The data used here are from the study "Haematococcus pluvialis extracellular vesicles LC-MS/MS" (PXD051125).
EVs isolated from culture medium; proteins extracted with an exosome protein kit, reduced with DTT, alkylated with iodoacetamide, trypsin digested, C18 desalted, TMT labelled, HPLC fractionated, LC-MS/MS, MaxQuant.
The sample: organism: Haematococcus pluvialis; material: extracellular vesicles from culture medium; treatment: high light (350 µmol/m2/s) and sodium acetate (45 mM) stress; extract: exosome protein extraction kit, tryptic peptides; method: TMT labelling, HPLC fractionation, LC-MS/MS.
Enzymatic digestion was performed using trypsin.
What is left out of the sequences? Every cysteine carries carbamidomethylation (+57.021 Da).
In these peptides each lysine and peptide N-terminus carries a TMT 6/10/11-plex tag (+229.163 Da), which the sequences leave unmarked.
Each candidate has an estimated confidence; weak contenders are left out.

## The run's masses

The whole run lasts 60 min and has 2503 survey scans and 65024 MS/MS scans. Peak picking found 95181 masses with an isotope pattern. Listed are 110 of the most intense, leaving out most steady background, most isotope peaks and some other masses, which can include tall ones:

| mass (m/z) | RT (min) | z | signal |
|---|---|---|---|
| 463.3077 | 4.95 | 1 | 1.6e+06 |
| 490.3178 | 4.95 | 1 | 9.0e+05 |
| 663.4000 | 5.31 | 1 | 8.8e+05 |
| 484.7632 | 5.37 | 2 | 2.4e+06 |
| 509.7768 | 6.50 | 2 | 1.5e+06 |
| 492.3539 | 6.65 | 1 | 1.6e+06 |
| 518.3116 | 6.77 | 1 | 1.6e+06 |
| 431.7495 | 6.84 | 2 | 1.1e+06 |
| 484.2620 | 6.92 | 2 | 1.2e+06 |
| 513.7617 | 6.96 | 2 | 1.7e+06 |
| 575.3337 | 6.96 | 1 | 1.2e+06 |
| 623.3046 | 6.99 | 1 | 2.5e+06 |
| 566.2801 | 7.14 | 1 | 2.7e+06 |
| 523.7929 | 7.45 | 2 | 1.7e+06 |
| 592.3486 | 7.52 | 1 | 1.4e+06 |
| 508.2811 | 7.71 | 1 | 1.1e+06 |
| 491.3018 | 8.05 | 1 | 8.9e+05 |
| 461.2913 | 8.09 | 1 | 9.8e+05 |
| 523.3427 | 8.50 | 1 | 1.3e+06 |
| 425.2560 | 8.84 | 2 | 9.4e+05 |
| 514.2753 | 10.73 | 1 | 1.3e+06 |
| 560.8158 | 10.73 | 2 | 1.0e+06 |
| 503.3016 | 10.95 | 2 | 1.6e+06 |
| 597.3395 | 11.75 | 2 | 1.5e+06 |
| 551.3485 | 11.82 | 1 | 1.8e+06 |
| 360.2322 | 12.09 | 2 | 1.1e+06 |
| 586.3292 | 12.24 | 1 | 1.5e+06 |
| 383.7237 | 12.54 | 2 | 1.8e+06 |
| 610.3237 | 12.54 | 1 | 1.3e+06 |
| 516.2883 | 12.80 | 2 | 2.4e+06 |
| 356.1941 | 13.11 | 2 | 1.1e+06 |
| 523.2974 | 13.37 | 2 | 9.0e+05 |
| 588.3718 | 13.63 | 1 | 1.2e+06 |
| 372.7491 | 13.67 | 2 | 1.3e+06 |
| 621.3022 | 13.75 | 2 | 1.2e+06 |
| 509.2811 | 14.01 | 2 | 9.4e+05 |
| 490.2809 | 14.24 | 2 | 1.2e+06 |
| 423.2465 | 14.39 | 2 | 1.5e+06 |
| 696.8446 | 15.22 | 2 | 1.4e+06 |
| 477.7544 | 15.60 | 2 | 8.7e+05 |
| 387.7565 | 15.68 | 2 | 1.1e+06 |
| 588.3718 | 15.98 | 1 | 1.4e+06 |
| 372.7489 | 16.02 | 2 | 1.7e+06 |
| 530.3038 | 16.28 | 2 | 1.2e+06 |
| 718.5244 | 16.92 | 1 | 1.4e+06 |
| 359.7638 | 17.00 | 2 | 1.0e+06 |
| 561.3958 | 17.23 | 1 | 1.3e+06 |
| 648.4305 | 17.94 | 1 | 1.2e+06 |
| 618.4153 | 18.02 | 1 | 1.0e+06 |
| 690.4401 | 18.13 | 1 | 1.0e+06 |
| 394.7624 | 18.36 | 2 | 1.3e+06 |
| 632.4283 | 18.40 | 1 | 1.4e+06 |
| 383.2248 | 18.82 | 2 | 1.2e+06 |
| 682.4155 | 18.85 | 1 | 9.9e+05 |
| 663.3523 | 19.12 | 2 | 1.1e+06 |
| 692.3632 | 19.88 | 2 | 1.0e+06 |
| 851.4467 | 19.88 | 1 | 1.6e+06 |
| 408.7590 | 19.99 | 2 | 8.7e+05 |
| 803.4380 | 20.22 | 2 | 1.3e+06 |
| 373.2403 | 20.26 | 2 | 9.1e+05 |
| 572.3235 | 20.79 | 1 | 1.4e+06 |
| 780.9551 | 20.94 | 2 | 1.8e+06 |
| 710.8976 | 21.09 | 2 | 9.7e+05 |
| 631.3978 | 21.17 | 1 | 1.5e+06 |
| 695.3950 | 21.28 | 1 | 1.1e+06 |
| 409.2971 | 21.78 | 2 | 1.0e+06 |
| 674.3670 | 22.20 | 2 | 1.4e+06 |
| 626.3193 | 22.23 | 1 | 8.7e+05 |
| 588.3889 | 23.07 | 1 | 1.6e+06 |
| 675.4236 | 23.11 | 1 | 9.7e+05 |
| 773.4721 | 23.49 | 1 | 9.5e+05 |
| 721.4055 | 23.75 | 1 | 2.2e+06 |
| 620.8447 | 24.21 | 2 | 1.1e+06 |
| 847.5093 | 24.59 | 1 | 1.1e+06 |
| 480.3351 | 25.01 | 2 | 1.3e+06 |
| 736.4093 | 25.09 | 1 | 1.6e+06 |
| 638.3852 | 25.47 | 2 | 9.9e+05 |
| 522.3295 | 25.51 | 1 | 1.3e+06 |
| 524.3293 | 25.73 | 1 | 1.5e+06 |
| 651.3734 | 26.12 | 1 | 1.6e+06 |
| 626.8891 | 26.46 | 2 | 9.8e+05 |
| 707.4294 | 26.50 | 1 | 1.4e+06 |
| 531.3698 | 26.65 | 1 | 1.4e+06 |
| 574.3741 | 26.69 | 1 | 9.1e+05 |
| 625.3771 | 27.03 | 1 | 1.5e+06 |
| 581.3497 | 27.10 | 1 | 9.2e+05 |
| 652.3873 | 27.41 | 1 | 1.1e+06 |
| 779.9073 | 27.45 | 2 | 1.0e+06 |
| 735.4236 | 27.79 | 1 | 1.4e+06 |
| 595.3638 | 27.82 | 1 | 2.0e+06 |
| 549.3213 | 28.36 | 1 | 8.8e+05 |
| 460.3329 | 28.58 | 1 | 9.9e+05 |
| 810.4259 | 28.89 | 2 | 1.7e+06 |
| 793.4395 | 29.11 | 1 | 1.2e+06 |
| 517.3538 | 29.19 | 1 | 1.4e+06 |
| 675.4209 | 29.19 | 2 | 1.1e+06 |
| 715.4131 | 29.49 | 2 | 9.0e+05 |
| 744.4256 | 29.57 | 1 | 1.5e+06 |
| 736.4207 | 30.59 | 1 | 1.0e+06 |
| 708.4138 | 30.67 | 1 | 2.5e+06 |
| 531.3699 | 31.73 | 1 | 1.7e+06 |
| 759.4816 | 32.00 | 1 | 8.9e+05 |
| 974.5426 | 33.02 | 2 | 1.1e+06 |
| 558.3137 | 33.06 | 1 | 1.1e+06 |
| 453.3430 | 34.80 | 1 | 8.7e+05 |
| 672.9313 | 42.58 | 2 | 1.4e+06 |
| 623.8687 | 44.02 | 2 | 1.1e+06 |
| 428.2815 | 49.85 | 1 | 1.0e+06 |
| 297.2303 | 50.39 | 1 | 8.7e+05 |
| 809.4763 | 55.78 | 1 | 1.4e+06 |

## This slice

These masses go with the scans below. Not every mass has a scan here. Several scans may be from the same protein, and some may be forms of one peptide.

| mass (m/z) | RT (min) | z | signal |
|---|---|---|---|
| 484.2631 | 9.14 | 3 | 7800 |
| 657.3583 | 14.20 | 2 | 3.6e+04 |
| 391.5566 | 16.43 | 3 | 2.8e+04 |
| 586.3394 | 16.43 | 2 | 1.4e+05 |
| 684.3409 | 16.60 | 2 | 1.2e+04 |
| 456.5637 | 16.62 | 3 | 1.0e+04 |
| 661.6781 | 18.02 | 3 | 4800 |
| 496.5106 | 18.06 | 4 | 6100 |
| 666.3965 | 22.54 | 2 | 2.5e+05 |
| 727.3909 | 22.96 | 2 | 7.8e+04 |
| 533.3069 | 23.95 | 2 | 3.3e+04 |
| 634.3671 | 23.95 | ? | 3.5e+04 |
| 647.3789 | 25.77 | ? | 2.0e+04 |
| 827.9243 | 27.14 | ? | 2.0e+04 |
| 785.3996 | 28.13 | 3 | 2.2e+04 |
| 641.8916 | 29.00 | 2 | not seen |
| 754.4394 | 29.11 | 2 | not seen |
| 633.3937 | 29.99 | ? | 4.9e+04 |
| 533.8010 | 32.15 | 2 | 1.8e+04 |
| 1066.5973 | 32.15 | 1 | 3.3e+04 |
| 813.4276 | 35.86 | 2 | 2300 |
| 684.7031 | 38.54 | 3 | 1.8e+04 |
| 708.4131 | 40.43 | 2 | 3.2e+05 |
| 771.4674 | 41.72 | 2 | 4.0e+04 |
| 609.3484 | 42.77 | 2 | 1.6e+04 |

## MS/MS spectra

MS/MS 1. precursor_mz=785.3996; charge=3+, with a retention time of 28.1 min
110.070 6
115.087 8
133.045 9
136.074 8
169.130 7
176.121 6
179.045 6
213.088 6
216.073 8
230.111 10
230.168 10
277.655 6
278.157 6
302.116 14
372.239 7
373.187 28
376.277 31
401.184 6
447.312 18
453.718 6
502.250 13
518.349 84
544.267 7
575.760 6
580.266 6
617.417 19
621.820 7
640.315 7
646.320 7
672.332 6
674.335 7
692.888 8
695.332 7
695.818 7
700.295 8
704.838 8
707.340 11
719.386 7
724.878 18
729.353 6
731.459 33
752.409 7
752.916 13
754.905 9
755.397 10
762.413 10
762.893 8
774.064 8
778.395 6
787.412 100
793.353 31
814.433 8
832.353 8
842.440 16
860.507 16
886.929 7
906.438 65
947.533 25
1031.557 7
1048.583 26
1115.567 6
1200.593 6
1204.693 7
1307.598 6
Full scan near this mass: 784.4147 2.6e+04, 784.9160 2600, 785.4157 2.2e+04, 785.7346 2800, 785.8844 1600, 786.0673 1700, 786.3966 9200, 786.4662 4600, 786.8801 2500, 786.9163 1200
Peak annotations: 230.168 (intact tag), 302.116 (internal-PM(ox)G), 376.277 (y(1)), 401.184 (internal-PM(ox)GV), 447.312 (y(2)), 518.349 (y(3)), 617.417 (y(4)), 646.320 (b(4)), 692.888 (y(12)-CH4SO++), 724.878 (y(12)++), 729.353 (b(5)-CH4SO), 731.459 (y(5)), 793.353 (b(5)), 842.440 (b(6)-CH4SO), 860.507 (y(6)), 906.438 (b(6)), 947.533 (y(7)), 1031.557 (y(8)-NH3), 1048.583 (y(8))
Candidates:
  AQGCM(ox)LPM(ox)GVTSENVAAK | confident

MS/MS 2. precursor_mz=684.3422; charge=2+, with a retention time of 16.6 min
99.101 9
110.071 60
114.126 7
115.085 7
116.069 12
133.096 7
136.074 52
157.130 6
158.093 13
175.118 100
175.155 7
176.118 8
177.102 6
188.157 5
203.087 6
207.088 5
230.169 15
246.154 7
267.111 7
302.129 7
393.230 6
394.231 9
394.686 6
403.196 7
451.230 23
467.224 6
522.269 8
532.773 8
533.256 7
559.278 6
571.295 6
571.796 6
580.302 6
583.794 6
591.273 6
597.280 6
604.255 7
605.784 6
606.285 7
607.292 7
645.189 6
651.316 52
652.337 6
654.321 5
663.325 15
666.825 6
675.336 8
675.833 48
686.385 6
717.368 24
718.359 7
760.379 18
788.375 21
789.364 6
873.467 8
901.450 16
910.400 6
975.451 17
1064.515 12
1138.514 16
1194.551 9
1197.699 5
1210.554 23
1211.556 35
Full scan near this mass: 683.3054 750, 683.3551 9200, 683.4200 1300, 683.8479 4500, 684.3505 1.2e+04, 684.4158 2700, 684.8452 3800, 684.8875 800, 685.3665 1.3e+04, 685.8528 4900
Peak annotations: 110.071 (imm. H), 136.074 (imm. Y), 158.093 (y(1)-NH3), 175.118 (y(1)), 230.169 (intact tag), 393.230 (b(1)), 394.686 (b(4)++), 451.230 (b(5)++), 467.224 (y(3)), 522.269 (b(2)), 532.773 (b(6)++), 580.302 (y(4)), 597.280 (b(7)++), 651.316 (b(3)), 675.336 (parent-H2O++), 675.833 (parent-NH3++), 717.368 (y(5)), 760.379 (a(4)), 788.375 (b(4)), 901.450 (b(5)), 975.451 (y(7)), 1064.515 (b(6))
Candidates:
  YEEHLYER | confident

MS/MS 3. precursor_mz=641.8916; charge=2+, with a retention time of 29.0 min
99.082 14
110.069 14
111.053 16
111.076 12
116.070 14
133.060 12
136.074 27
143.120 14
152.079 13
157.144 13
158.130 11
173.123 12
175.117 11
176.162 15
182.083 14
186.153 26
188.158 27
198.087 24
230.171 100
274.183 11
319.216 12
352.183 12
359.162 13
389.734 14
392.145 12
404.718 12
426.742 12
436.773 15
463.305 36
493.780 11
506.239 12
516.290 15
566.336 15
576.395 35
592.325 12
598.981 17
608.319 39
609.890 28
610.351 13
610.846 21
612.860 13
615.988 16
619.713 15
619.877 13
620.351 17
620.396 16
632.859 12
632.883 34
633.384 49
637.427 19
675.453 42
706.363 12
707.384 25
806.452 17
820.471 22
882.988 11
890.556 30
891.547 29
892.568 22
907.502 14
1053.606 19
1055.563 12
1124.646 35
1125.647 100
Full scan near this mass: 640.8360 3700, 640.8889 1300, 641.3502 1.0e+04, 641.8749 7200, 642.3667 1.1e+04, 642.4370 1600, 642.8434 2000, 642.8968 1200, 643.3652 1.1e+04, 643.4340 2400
Peak annotations: 136.074 (imm. Y), 436.773 (y(6)-H2O++), 463.305 (y(2)), 576.395 (y(3)), 608.319 (b(3)), 632.883 (parent-H2O++), 633.384 (parent-NH3++), 675.453 (y(4)), 707.384 (b(4)), 820.471 (b(5)), 890.556 (y(6)), 907.502 (b(6))
Candidates:
  YNTVLSK | fairly confident

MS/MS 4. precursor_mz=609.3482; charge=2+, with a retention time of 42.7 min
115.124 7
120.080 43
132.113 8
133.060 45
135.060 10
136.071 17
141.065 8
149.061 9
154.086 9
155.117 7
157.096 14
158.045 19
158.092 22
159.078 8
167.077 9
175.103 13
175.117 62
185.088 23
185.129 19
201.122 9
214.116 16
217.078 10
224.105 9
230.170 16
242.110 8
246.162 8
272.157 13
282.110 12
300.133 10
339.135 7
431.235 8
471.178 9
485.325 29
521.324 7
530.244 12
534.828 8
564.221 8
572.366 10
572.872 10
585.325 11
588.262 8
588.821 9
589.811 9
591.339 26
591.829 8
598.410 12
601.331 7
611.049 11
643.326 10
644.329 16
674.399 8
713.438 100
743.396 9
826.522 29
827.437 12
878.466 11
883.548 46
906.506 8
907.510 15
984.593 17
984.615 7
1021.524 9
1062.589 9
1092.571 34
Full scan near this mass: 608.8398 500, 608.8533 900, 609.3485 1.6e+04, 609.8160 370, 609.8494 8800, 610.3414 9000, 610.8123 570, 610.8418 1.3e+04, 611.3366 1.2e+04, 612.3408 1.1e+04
Peak annotations: 133.060 (y(1)), 217.078 (y(2)-NH3), 230.170 (intact tag), 485.325 (b(3)), 598.410 (b(4)), 713.438 (b(5)), 826.522 (b(6)), 883.548 (b(7)), 984.593 (b(8))
Candidates:
  VVGIDLGTTN | confident

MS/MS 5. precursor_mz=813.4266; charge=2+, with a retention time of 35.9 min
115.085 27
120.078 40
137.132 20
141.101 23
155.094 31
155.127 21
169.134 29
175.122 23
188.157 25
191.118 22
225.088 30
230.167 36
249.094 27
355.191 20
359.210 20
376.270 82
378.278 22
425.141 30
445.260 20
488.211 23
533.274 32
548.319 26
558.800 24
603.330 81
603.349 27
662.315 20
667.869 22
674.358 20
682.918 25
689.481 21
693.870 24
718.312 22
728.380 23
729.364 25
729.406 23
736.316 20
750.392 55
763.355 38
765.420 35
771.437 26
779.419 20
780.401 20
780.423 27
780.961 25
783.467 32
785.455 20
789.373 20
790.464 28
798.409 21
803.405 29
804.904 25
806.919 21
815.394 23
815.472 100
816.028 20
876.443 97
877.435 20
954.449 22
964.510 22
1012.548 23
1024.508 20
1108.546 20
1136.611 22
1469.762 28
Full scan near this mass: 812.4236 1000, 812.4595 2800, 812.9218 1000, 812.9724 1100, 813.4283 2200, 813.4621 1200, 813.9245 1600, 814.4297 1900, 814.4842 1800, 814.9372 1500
Peak annotations: 120.078 (imm. F), 230.167 (intact tag), 359.210 (b(1)), 376.270 (y(1)), 603.330 (b(3)), 750.392 (b(4)), 804.904 (parent-NH3++), 876.443 (y(5)), 1136.611 (y(7))
Candidates:
  EMIFPNCEK | tentative

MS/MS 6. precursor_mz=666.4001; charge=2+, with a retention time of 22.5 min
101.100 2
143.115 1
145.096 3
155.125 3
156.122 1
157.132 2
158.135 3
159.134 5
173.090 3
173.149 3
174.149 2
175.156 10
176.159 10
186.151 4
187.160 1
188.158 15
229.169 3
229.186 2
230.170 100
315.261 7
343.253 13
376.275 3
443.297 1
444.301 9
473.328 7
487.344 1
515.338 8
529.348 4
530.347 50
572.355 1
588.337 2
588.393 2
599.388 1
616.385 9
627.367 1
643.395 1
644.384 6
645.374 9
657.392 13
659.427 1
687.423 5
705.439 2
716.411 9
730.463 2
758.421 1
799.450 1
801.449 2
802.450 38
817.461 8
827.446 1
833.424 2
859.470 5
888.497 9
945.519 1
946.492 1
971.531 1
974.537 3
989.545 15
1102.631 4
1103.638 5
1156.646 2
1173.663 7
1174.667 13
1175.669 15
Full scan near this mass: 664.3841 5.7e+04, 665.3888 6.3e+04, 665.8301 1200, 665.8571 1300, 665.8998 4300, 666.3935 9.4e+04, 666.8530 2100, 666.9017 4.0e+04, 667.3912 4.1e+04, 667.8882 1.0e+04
Peak annotations: 145.096 (internal-TA-CO), 173.090 (internal-TA), 230.170 (intact tag), 315.261 (a(1)), 343.253 (b(1)), 376.275 (y(1)), 444.301 (b(2)), 473.328 (y(2)), 487.344 (a(3)), 515.338 (b(3)), 530.347 (y(3)), 588.393 (a(4)), 616.385 (b(4)), 627.367 (y(4)-H2O), 645.374 (y(4)), 657.392 (parent-H2O++), 659.427 (a(5)), 687.423 (b(5)), 716.411 (y(5)), 799.450 (y(6)-H2O), 802.450 (b(6)), 817.461 (y(6)), 859.470 (b(7)), 888.497 (y(7)), 971.531 (y(8)-H2O), 989.545 (y(8))
Candidates:
  ITATADGPK | confident

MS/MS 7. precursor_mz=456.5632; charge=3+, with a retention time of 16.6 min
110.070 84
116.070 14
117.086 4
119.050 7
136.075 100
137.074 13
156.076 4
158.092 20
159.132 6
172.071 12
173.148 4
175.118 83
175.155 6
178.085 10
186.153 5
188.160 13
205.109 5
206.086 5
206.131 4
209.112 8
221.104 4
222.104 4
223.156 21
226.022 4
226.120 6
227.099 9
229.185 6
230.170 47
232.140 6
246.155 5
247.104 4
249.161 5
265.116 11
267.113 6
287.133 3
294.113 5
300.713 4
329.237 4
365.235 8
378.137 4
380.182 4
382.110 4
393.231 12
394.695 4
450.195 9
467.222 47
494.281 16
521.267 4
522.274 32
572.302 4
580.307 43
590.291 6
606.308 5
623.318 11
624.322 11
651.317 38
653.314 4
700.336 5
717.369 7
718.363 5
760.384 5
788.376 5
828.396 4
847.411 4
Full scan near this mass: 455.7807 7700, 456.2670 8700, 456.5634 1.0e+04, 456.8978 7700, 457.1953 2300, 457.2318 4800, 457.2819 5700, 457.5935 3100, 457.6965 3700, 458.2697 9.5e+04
Same neutral mass as scan 2, in a different charge state and at about the same time. Shared peaks include scan 2's b(2), b(3), b(4), b(4)++, y(1), y(3), y(4) and y(5).
Peak annotations: 110.070 (imm. H), 136.075 (imm. Y), 158.092 (y(1)-NH3), 175.118 (y(1)), 230.170 (intact tag), 287.133 (y(2)-NH3), 365.235 (a(1)), 393.231 (b(1)), 394.695 (b(4)++), 450.195 (y(3)-NH3), 467.222 (y(3)), 494.281 (a(2)), 522.274 (b(2)), 580.307 (y(4)), 623.318 (a(3)), 651.317 (b(3)), 700.336 (y(5)-NH3), 717.369 (y(5)), 760.384 (a(4)), 788.376 (b(4)), 828.396 (y(6)-H2O)
Candidates:
  YEEHLYER | confident

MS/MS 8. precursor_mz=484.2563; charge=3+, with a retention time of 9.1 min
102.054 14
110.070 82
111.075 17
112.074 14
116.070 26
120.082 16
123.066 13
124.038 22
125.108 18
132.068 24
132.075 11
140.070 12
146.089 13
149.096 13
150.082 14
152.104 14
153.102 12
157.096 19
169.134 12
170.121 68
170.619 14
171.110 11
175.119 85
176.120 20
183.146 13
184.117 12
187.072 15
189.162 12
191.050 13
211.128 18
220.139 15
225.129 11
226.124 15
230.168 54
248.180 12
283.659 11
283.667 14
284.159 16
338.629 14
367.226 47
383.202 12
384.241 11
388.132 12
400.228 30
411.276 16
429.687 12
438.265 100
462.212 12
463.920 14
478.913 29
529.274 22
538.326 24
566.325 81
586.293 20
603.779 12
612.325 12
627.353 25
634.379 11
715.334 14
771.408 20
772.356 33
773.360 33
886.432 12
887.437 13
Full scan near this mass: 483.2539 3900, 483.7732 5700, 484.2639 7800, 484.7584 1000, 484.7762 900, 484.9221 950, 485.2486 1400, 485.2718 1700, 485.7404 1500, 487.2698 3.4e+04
Peak annotations: 102.054 (imm. E), 110.070 (imm. H), 111.075 (imm. H M+1), 175.119 (y(1)), 176.120 (y(1) M+1), 184.117 (b(1)++), 187.072 (internal-GE), 230.168 (intact tag), 283.667 (b(3)++), 367.226 (b(1)), 383.202 (y(3)-NH3), 400.228 (y(3)), 438.265 (b(2)), 529.274 (y(4)), 538.326 (a(3)), 566.325 (b(3)), 586.293 (y(5)), 715.334 (y(6)), 772.356 (y(7)), 773.360 (y(7) M+1)
Candidates:
  HAQLGEGEPQR | confident

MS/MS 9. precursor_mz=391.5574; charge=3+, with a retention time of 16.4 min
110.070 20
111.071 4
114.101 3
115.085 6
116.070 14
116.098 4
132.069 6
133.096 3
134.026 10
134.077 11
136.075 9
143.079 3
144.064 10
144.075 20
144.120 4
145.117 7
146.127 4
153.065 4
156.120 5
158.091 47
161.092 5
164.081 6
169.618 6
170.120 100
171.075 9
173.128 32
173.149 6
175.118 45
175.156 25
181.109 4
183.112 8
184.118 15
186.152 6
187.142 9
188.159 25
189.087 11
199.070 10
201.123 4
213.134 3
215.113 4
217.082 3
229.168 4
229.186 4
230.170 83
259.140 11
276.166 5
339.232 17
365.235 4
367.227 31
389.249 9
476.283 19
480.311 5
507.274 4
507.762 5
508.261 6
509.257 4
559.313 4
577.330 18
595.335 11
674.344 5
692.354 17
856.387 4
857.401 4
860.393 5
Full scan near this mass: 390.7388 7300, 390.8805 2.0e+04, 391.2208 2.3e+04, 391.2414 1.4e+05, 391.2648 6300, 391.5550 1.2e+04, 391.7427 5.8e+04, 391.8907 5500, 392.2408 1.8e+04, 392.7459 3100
Peak annotations: 110.070 (imm. H), 158.091 (y(1)-NH3), 175.118 (y(1)), 184.118 (b(1)++), 230.170 (intact tag), 259.140 (y(2)-NH3), 276.166 (y(2)), 339.232 (a(1)), 367.227 (b(1)), 389.249 (y(3)), 476.283 (y(4)), 480.311 (b(2)), 559.313 (y(5)-H2O), 577.330 (y(5)), 595.335 (b(3)), 674.344 (y(6)-H2O), 692.354 (y(6))
Candidates:
  HIDTSLTR as its M+1 isotope | confident

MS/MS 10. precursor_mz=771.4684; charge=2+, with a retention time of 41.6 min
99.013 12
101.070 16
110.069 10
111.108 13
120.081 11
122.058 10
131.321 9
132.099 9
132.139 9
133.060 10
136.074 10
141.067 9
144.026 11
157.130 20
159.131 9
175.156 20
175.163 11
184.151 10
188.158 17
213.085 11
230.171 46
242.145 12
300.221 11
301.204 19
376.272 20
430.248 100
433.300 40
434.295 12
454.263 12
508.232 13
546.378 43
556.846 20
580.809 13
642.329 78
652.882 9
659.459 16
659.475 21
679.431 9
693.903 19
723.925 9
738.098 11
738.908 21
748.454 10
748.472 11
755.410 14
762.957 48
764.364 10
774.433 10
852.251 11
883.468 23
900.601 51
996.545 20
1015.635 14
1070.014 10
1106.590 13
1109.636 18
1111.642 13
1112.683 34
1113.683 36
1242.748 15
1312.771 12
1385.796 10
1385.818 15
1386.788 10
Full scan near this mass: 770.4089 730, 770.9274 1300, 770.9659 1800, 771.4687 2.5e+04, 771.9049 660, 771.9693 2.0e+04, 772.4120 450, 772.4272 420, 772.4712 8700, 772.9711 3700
Peak annotations: 101.070 (imm. Q), 213.085 (internal-PD), 230.171 (intact tag), 301.204 (b(1)), 376.272 (y(1)), 430.248 (b(2)), 433.300 (y(2)), 546.378 (y(3)), 556.846 (y(8)++), 642.329 (b(4)), 659.459 (y(4)), 755.410 (b(5)), 762.957 (parent-NH3++), 883.468 (b(6)), 900.601 (y(6)), 996.545 (b(7)), 1015.635 (y(7)), 1109.636 (b(8)), 1112.683 (y(8)), 1113.683 (y(8) M+1)
Candidates:
  AEPDLQLLGK | confident

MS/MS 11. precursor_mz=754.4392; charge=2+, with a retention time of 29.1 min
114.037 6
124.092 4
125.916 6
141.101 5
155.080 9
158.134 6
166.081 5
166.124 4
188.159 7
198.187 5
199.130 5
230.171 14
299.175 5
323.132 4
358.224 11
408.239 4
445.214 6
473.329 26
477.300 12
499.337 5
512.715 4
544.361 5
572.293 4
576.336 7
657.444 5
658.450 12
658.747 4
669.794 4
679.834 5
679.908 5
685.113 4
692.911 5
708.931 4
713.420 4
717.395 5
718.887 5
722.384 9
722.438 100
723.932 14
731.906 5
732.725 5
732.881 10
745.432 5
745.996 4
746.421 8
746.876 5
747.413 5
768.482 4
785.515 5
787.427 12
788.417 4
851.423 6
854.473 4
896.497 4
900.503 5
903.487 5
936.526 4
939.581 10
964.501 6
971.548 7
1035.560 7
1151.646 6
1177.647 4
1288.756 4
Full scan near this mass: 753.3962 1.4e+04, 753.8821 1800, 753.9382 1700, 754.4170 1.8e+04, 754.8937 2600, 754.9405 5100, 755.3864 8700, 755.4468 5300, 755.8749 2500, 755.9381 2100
Peak annotations: 230.171 (intact tag), 358.224 (b(1)), 473.329 (y(2)), 477.300 (a(2)), 544.361 (y(3)), 576.336 (b(3)), 657.444 (y(4)), 722.438 (parent-CH4SO++), 745.432 (parent-H2O++), 768.482 (y(5)-NH3), 785.515 (y(5)), 787.427 (b(5)-CH4SO), 851.423 (b(5)), 900.503 (b(6)-CH4SO), 939.581 (y(7)-CH4SO), 964.501 (b(6)), 971.548 (b(7)-CH4SO), 1035.560 (b(7))
Candidates:
  QFAM(ox)QIAPK | confident

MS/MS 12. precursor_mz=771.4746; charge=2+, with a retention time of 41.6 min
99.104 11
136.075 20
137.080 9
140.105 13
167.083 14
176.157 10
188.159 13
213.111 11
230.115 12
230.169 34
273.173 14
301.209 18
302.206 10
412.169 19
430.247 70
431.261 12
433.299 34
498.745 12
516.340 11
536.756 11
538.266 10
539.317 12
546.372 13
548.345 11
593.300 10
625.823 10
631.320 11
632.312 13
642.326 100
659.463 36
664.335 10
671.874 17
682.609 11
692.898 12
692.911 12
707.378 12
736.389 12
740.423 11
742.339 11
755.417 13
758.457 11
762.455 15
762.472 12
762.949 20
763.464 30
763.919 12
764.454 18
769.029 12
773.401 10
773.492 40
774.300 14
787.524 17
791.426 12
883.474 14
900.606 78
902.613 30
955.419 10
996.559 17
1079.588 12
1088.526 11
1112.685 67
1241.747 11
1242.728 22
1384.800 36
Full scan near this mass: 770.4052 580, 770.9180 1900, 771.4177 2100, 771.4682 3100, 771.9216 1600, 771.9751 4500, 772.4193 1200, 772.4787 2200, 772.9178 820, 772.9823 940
The same precursor as scan 10 and at about the same time. Shared peaks include that scan's b(5), b(6), b(7), y(2), y(3), y(4), y(6) and y(8).
Peak annotations: 230.169 (intact tag), 301.209 (b(1)), 430.247 (b(2)), 433.299 (y(2)), 546.372 (y(3)), 548.345 (y(8)-NH3++), 642.326 (b(4)), 659.463 (y(4)), 755.417 (b(5)), 762.472 (parent-H2O++), 762.949 (parent-NH3++), 787.524 (y(5)), 883.474 (b(6)), 900.606 (y(6)), 996.559 (b(7)), 1112.685 (y(8)), 1241.747 (y(9))
Candidates:
  AEPDLQLLGK | fairly confident

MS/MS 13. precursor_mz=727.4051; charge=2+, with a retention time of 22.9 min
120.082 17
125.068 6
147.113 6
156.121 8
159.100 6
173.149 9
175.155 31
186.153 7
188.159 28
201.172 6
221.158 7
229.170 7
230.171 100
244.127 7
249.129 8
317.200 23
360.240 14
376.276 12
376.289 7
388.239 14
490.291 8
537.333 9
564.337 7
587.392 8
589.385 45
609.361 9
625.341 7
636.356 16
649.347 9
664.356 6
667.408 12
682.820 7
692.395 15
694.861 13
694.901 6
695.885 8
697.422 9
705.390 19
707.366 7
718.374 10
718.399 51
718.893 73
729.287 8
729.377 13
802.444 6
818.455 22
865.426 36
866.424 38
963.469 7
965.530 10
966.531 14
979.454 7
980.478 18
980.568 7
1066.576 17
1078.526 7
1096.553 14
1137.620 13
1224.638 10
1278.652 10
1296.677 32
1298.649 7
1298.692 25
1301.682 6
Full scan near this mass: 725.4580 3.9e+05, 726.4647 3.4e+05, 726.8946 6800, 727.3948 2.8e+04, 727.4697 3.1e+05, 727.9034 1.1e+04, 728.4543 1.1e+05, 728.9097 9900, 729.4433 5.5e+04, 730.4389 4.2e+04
Peak annotations: 120.082 (imm. F), 230.171 (intact tag), 317.200 (b(1)), 360.240 (a(2)), 376.276 (y(1)), 388.239 (b(2)), 589.385 (y(3)), 636.356 (b(4)), 718.399 (parent-H2O++), 718.893 (parent-NH3++), 818.455 (y(5)), 865.426 (b(6)), 866.424 (b(6) M+1), 965.530 (y(6)), 979.454 (b(7)), 1066.576 (y(7)), 1078.526 (b(8)), 1137.620 (y(8))
Candidates:
  SATFNDNVK | confident

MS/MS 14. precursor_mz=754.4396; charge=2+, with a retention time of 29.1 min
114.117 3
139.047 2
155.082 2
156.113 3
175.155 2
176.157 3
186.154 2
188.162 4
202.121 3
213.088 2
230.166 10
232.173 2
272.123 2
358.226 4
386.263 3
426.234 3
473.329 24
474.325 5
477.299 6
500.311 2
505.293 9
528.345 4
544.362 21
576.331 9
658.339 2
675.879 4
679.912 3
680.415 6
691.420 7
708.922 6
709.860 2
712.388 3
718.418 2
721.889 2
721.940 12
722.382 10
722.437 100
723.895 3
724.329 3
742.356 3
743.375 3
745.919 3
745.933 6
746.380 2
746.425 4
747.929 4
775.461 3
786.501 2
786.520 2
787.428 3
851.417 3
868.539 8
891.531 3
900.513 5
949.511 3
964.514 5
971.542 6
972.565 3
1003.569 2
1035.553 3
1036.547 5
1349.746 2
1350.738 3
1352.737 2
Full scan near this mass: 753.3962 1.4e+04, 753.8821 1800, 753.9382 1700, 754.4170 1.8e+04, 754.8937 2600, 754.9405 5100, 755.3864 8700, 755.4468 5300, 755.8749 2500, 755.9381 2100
Same precursor as scan 11 and at about the same time. Shared peaks include that scan's b(1), b(3), b(5), b(6), b(7), y(2) and y(3).
Peak annotations: 358.226 (b(1)), 473.329 (y(2)), 477.299 (a(2)), 505.293 (b(2)), 544.362 (y(3)), 576.331 (b(3)), 722.437 (parent-CH4SO++), 745.919 (parent-NH3++), 746.425 (parent-NH3++ M+1), 787.428 (b(5)-CH4SO), 851.417 (b(5)), 868.539 (y(6)-CH4SO), 900.513 (b(6)-CH4SO), 964.514 (b(6)), 971.542 (b(7)-CH4SO), 1003.569 (y(7)), 1035.553 (b(7))
Candidates:
  QFAM(ox)QIAPK | confident

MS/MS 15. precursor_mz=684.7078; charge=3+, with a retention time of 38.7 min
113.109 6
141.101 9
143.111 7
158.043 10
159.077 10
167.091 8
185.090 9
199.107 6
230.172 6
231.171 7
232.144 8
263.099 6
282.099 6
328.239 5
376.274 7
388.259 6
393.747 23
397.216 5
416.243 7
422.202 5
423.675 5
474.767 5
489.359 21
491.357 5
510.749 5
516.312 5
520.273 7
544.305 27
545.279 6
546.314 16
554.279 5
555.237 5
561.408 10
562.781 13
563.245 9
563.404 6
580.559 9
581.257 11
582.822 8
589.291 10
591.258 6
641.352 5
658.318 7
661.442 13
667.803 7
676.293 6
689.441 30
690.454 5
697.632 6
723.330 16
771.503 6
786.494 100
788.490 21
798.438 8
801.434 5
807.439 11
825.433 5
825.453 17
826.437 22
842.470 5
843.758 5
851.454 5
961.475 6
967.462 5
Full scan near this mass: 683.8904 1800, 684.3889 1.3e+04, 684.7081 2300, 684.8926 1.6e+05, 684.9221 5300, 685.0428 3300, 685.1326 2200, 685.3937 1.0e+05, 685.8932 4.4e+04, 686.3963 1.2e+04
Peak annotations: 376.274 (y(1)), 388.259 (a(1)), 393.747 (y(5)++), 416.243 (b(1)), 489.359 (y(2)), 516.312 (a(2)), 544.305 (b(2)), 555.237 (internal-PSPDSA), 581.257 (internal-PPSPDS), 641.352 (b(3)), 689.441 (y(4)), 786.494 (y(5)), 807.439 (b(5)-H2O), 825.453 (b(5))
Candidates:
  WQPPSPDSAAPEALK | confident

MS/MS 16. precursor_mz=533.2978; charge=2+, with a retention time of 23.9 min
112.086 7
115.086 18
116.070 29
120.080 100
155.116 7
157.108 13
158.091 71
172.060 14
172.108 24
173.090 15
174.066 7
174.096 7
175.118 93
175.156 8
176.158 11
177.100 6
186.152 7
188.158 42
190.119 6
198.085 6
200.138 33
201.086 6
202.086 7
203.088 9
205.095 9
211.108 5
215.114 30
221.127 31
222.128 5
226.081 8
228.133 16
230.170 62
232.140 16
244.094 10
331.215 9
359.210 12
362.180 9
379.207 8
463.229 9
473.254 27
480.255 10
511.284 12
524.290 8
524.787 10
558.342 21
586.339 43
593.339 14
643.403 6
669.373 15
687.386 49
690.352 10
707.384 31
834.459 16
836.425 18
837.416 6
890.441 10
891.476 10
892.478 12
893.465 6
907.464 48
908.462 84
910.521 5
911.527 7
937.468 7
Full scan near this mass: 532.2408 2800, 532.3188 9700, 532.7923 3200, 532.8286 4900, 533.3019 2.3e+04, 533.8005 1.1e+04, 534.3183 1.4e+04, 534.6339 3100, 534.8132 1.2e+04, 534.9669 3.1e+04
Peak annotations: 112.086 (imm. R-NH3), 120.080 (imm. F), 157.108 (y(1)-H2O), 158.091 (y(1)-NH3), 175.118 (y(1)), 177.100 (internal-FG-CO), 200.138 (internal-NI-CO), 205.095 (internal-FG), 215.114 (y(2)-NH3), 228.133 (internal-NI), 230.170 (intact tag), 232.140 (y(2)), 331.215 (a(1)), 359.210 (b(1)), 362.180 (y(3)-NH3), 379.207 (y(3)), 463.229 (y(4)-NH3), 473.254 (b(2)), 480.255 (y(4)), 524.290 (parent-H2O++), 524.787 (parent-NH3++), 558.342 (a(3)), 586.339 (b(3)), 593.339 (y(5)), 669.373 (b(4)-H2O), 687.386 (b(4)), 690.352 (y(6)-NH3), 707.384 (y(6)), 834.459 (b(5)), 891.476 (b(6))
Candidates:
  ENITFGR | fairly confident

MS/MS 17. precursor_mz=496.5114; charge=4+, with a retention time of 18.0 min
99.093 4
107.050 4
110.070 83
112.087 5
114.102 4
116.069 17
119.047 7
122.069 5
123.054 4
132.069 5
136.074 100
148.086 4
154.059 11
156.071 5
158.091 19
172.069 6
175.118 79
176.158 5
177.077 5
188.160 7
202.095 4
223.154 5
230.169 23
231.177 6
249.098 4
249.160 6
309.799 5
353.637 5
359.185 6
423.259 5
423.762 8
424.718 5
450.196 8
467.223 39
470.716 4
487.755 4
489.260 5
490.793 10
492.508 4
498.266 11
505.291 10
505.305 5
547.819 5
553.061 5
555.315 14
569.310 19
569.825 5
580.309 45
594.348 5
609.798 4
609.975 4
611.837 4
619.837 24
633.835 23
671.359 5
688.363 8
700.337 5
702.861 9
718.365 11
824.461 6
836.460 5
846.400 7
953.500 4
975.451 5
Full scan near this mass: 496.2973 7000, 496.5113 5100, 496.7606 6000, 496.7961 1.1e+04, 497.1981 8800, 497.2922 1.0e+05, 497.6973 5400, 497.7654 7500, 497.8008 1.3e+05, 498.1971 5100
Relative to scan 2, this peptide measures about 615.35 Da heavier. The peaks in common include scan 2's y(1), y(3), y(4) and y(7).
Peak annotations: 110.070 (imm. H), 112.087 (imm. R-NH3), 136.074 (imm. Y), 158.091 (y(1)-NH3), 175.118 (y(1)), 230.169 (intact tag), 359.185 (y(5)++), 423.259 (b(3)++), 450.196 (y(3)-NH3), 467.223 (y(3)), 569.310 (b(5)++), 580.309 (y(4)), 633.835 (b(6)++), 700.337 (y(5)-NH3), 846.400 (y(6)), 975.451 (y(7))
Candidates:
  EEKYEEHLYER | confident

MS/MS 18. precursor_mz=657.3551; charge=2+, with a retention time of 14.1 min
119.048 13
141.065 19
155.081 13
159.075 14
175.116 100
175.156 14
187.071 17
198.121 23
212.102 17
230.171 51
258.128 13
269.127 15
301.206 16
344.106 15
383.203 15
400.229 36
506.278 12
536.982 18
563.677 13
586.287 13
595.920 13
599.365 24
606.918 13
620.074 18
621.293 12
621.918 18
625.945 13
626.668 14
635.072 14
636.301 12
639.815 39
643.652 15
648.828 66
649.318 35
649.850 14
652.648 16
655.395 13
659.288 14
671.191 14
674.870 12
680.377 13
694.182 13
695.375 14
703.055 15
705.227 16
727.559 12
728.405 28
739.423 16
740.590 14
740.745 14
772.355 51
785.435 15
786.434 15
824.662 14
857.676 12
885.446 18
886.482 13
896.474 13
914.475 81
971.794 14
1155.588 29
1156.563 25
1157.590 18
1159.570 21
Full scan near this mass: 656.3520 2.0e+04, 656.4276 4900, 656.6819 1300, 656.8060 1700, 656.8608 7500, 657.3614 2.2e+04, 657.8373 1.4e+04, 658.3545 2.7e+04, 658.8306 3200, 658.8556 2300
Against scan 8, this peptide measures about 137.05 Da lighter. Recurring here: scan 8's y(1), y(3), y(5) and y(7). Moved by the same mass: that scan's b(2) to 301.206 (b(1) here).
Peak annotations: 175.116 (y(1)), 230.171 (intact tag), 301.206 (b(1)), 383.203 (y(3)-NH3), 400.229 (y(3)), 586.287 (y(5)), 599.365 (b(4)), 728.405 (b(5)), 772.355 (y(7)), 785.435 (b(6)), 786.434 (b(6) M+1), 885.446 (y(8)), 886.482 (a(7)), 896.474 (b(7)-H2O), 914.475 (b(7))
Candidates:
  AQLGEGEPQR | confident

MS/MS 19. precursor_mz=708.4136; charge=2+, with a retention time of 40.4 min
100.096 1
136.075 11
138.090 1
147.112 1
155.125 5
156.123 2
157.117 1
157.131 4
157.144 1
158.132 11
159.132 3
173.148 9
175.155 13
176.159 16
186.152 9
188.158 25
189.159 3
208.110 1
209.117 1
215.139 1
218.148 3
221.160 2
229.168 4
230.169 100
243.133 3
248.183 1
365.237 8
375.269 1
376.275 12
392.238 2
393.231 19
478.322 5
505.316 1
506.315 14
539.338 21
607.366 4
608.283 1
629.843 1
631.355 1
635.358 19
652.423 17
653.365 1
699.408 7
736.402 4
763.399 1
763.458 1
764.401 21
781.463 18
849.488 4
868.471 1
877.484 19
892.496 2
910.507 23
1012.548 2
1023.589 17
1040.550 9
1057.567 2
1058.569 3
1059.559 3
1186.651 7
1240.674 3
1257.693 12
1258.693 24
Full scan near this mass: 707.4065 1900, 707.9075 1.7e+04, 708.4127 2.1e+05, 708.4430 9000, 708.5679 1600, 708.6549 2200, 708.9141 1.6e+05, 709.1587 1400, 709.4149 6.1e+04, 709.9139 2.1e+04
Peak annotations: 136.075 (imm. Y), 215.139 (internal-LE-CO), 230.169 (intact tag), 243.133 (internal-LE), 365.237 (a(1)), 376.275 (y(1)), 393.231 (b(1)), 478.322 (a(2)), 506.315 (b(2)), 539.338 (y(2)), 607.366 (a(3)), 635.358 (b(3)), 652.423 (y(3)), 699.408 (parent-H2O++), 736.402 (a(4)), 763.458 (y(4)-H2O), 764.401 (b(4)), 781.463 (y(4)), 849.488 (a(5)), 877.484 (b(5)), 892.496 (y(5)-H2O), 910.507 (y(5)), 1012.548 (a(6)), 1023.589 (y(6)), 1040.550 (b(6))
Candidates:
  YLEELYK | confident

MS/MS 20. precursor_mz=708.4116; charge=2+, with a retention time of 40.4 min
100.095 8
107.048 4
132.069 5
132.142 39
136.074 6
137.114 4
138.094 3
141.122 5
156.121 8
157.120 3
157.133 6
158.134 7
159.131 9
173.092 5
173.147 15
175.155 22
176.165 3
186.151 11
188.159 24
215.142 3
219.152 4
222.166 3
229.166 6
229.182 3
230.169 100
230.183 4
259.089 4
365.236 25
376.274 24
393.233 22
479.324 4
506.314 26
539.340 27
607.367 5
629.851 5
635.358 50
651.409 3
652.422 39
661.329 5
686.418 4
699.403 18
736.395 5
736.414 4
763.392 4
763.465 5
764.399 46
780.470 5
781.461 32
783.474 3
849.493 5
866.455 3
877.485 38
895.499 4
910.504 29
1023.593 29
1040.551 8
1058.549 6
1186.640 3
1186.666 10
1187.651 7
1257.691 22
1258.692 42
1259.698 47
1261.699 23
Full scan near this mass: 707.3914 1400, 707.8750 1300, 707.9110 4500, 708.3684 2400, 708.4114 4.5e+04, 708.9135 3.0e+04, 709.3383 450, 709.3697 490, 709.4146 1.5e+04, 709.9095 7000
Same precursor as scan 19 and at about the same time. Recurring here: that scan's b(5), b(6), y(1), y(2), y(3), y(4), y(5) and y(6).
Peak annotations: 136.074 (imm. Y), 230.169 (intact tag), 259.089 (internal-EE), 365.236 (a(1)), 376.274 (y(1)), 393.233 (b(1)), 506.314 (b(2)), 539.340 (y(2)), 607.367 (a(3)), 635.358 (b(3)), 652.422 (y(3)), 699.403 (parent-H2O++), 764.399 (b(4)), 781.461 (y(4)), 849.493 (a(5)), 877.485 (b(5)), 910.504 (y(5)), 1023.593 (y(6)), 1040.551 (b(6))
Candidates:
  YLEELYK | confident

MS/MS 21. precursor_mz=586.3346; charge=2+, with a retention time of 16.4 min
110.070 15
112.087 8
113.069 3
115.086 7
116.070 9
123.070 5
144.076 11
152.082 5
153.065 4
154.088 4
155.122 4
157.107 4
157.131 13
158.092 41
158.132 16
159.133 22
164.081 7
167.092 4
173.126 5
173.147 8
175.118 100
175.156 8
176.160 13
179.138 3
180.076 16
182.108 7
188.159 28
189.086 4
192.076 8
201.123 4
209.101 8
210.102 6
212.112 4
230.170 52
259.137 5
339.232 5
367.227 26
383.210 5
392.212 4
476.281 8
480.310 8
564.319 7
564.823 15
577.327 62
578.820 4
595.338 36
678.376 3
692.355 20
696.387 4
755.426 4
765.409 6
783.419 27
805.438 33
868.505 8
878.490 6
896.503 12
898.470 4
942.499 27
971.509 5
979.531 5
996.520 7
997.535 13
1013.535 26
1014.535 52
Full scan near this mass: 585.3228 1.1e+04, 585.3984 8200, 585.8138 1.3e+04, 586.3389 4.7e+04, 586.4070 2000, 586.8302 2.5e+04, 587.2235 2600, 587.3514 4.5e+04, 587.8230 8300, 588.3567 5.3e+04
Peak annotations: 110.070 (imm. H), 112.087 (imm. R-NH3), 157.107 (y(1)-H2O), 158.092 (y(1)-NH3), 173.126 (internal-SL-CO), 175.118 (y(1)), 189.086 (internal-TS), 201.123 (internal-SL), 230.170 (intact tag), 259.137 (y(2)-NH3), 339.232 (a(1)), 367.227 (b(1)), 383.210 (b(5)-H2O++), 392.212 (b(5)++), 476.281 (y(4)), 480.310 (b(2)), 577.327 (y(5)), 595.338 (b(3)), 678.376 (b(4)-H2O), 692.355 (y(6)), 696.387 (b(4)), 755.426 (a(5)), 765.409 (b(5)-H2O), 783.419 (b(5)), 805.438 (y(7)), 868.505 (a(6)), 878.490 (b(6)-H2O), 896.503 (b(6)), 979.531 (b(7)-H2O)
Candidates:
  HIDTSLTR | confident

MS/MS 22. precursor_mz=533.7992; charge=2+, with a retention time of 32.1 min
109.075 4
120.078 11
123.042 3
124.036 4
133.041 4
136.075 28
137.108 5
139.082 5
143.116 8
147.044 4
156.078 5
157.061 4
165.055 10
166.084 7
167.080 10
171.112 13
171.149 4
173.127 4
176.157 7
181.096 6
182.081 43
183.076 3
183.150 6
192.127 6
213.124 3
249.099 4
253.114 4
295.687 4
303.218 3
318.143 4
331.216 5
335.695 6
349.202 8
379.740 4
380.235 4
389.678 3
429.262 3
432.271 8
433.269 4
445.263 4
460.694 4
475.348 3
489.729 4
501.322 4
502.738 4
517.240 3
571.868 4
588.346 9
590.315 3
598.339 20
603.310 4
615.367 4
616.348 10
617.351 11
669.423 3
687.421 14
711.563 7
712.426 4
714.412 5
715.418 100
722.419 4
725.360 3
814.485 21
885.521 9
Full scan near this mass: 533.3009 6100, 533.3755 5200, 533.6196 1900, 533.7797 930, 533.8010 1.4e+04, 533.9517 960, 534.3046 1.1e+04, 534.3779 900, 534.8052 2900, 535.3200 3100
Peak annotations: 136.075 (imm. Y), 143.116 (internal-VA-CO), 171.112 (internal-VA), 182.081 (y(1)), 253.114 (y(2)), 303.218 (a(1)), 331.216 (b(1)), 501.322 (a(3)), 598.339 (b(4)-H2O), 616.348 (b(4)), 687.421 (a(5)), 715.418 (b(5)), 814.485 (b(6)), 885.521 (b(7))
Candidates:
  TTPSVVAY | confident

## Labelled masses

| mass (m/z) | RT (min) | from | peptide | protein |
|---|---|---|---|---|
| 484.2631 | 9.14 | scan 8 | HAQLGEGEPQR | Uncharacterized protein (A0A699Z6E8) |
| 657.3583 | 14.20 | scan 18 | AQLGEGEPQR | Uncharacterized protein (A0A699Z6E8) |
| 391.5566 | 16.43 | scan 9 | HIDTSLTR as its M+1 isotope | Heat shock 70kDa protein (A0A699ZA23) |
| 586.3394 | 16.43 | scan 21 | HIDTSLTR | Heat shock 70kDa protein (A0A699ZA23) |
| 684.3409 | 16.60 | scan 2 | YEEHLYER | Glutathione S-transferase class-mu 26 kDa isozyme (P08515) |
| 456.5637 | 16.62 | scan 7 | YEEHLYER | Glutathione S-transferase class-mu 26 kDa isozyme (P08515) |
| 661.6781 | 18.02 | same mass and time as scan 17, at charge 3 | EEKYEEHLYER | Glutathione S-transferase class-mu 26 kDa isozyme (P08515) |
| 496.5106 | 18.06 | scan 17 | EEKYEEHLYER | Glutathione S-transferase class-mu 26 kDa isozyme (P08515) |
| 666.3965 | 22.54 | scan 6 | ITATADGPK | Heat shock 70kDa protein (A0A699ZA23) |
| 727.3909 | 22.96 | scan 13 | SATFNDNVK | RNA helicase (A0A699ZH91) |
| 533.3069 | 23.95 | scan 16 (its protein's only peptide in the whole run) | ENITFGR | ABC transporter domain-containing protein (A0A699Z4Q1) (rests on one peptide) |
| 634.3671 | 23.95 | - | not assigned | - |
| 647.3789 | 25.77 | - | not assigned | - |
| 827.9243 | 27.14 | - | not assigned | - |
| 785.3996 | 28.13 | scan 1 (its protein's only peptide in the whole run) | AQGCM(ox)LPM(ox)GVTSENVAAK | acetyl-CoA C-acyltransferase (A0A699YQV7) (rests on one peptide) |
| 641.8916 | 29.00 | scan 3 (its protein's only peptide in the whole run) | YNTVLSK | Uncharacterized protein (A0A6A0A2Y6) (rests on one peptide) |
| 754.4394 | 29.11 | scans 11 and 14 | QFAM(ox)QIAPK | RNA helicase (A0A699ZH91) |
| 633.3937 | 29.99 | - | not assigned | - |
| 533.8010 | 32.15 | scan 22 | TTPSVVAY | Heat shock 70kDa protein (A0A699ZA23) |
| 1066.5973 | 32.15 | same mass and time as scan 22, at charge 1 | TTPSVVAY | Heat shock 70kDa protein (A0A699ZA23) |
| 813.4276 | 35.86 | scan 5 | EMIFPNCEK (only a guess) | RNA helicase (A0A699ZH91), if the peptide is right |
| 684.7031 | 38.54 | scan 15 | WQPPSPDSAAPEALK | Uncharacterized protein (A0A699Z6E8) |
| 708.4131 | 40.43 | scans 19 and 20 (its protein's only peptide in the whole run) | YLEELYK | Ribosomal protein L15 (A0A699ZQ25) (rests on one peptide) |
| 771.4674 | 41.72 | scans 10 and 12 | AEPDLQLLGK | Uncharacterized protein (A0A699YV80) |
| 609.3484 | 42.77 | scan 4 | VVGIDLGTTN | Heat shock 70kDa protein (A0A699ZA23) |

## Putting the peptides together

- Scans 2, 7 and 17: 2 peptides of Glutathione S-transferase class-mu 26 kDa isozyme (P08515, Schistosoma japonicum). These scans cover residues 25-35 of its 218 residues.
- Scans 4, 6, 9, 21 and 22: 4 peptides of Heat shock 70kDa protein (HaLaN_12304, A0A699ZA23, Haematococcus lacustris). These scans cover residues 8-17, 39-46 and 285-301 of its 624 residues.
- Scans 8, 15 and 18: 3 peptides of Uncharacterized protein (HaLaN_14365, A0A699Z6E8, Haematococcus lacustris). These scans cover residues 39-53 and 194-204 of its 272 residues.
- Scans 11, 13 and 14: 2 peptides of RNA helicase (HaLaN_15670, A0A699ZH91, Haematococcus lacustris). These scans cover residues 71-88 of its 305 residues. Scan 5 may belong here too.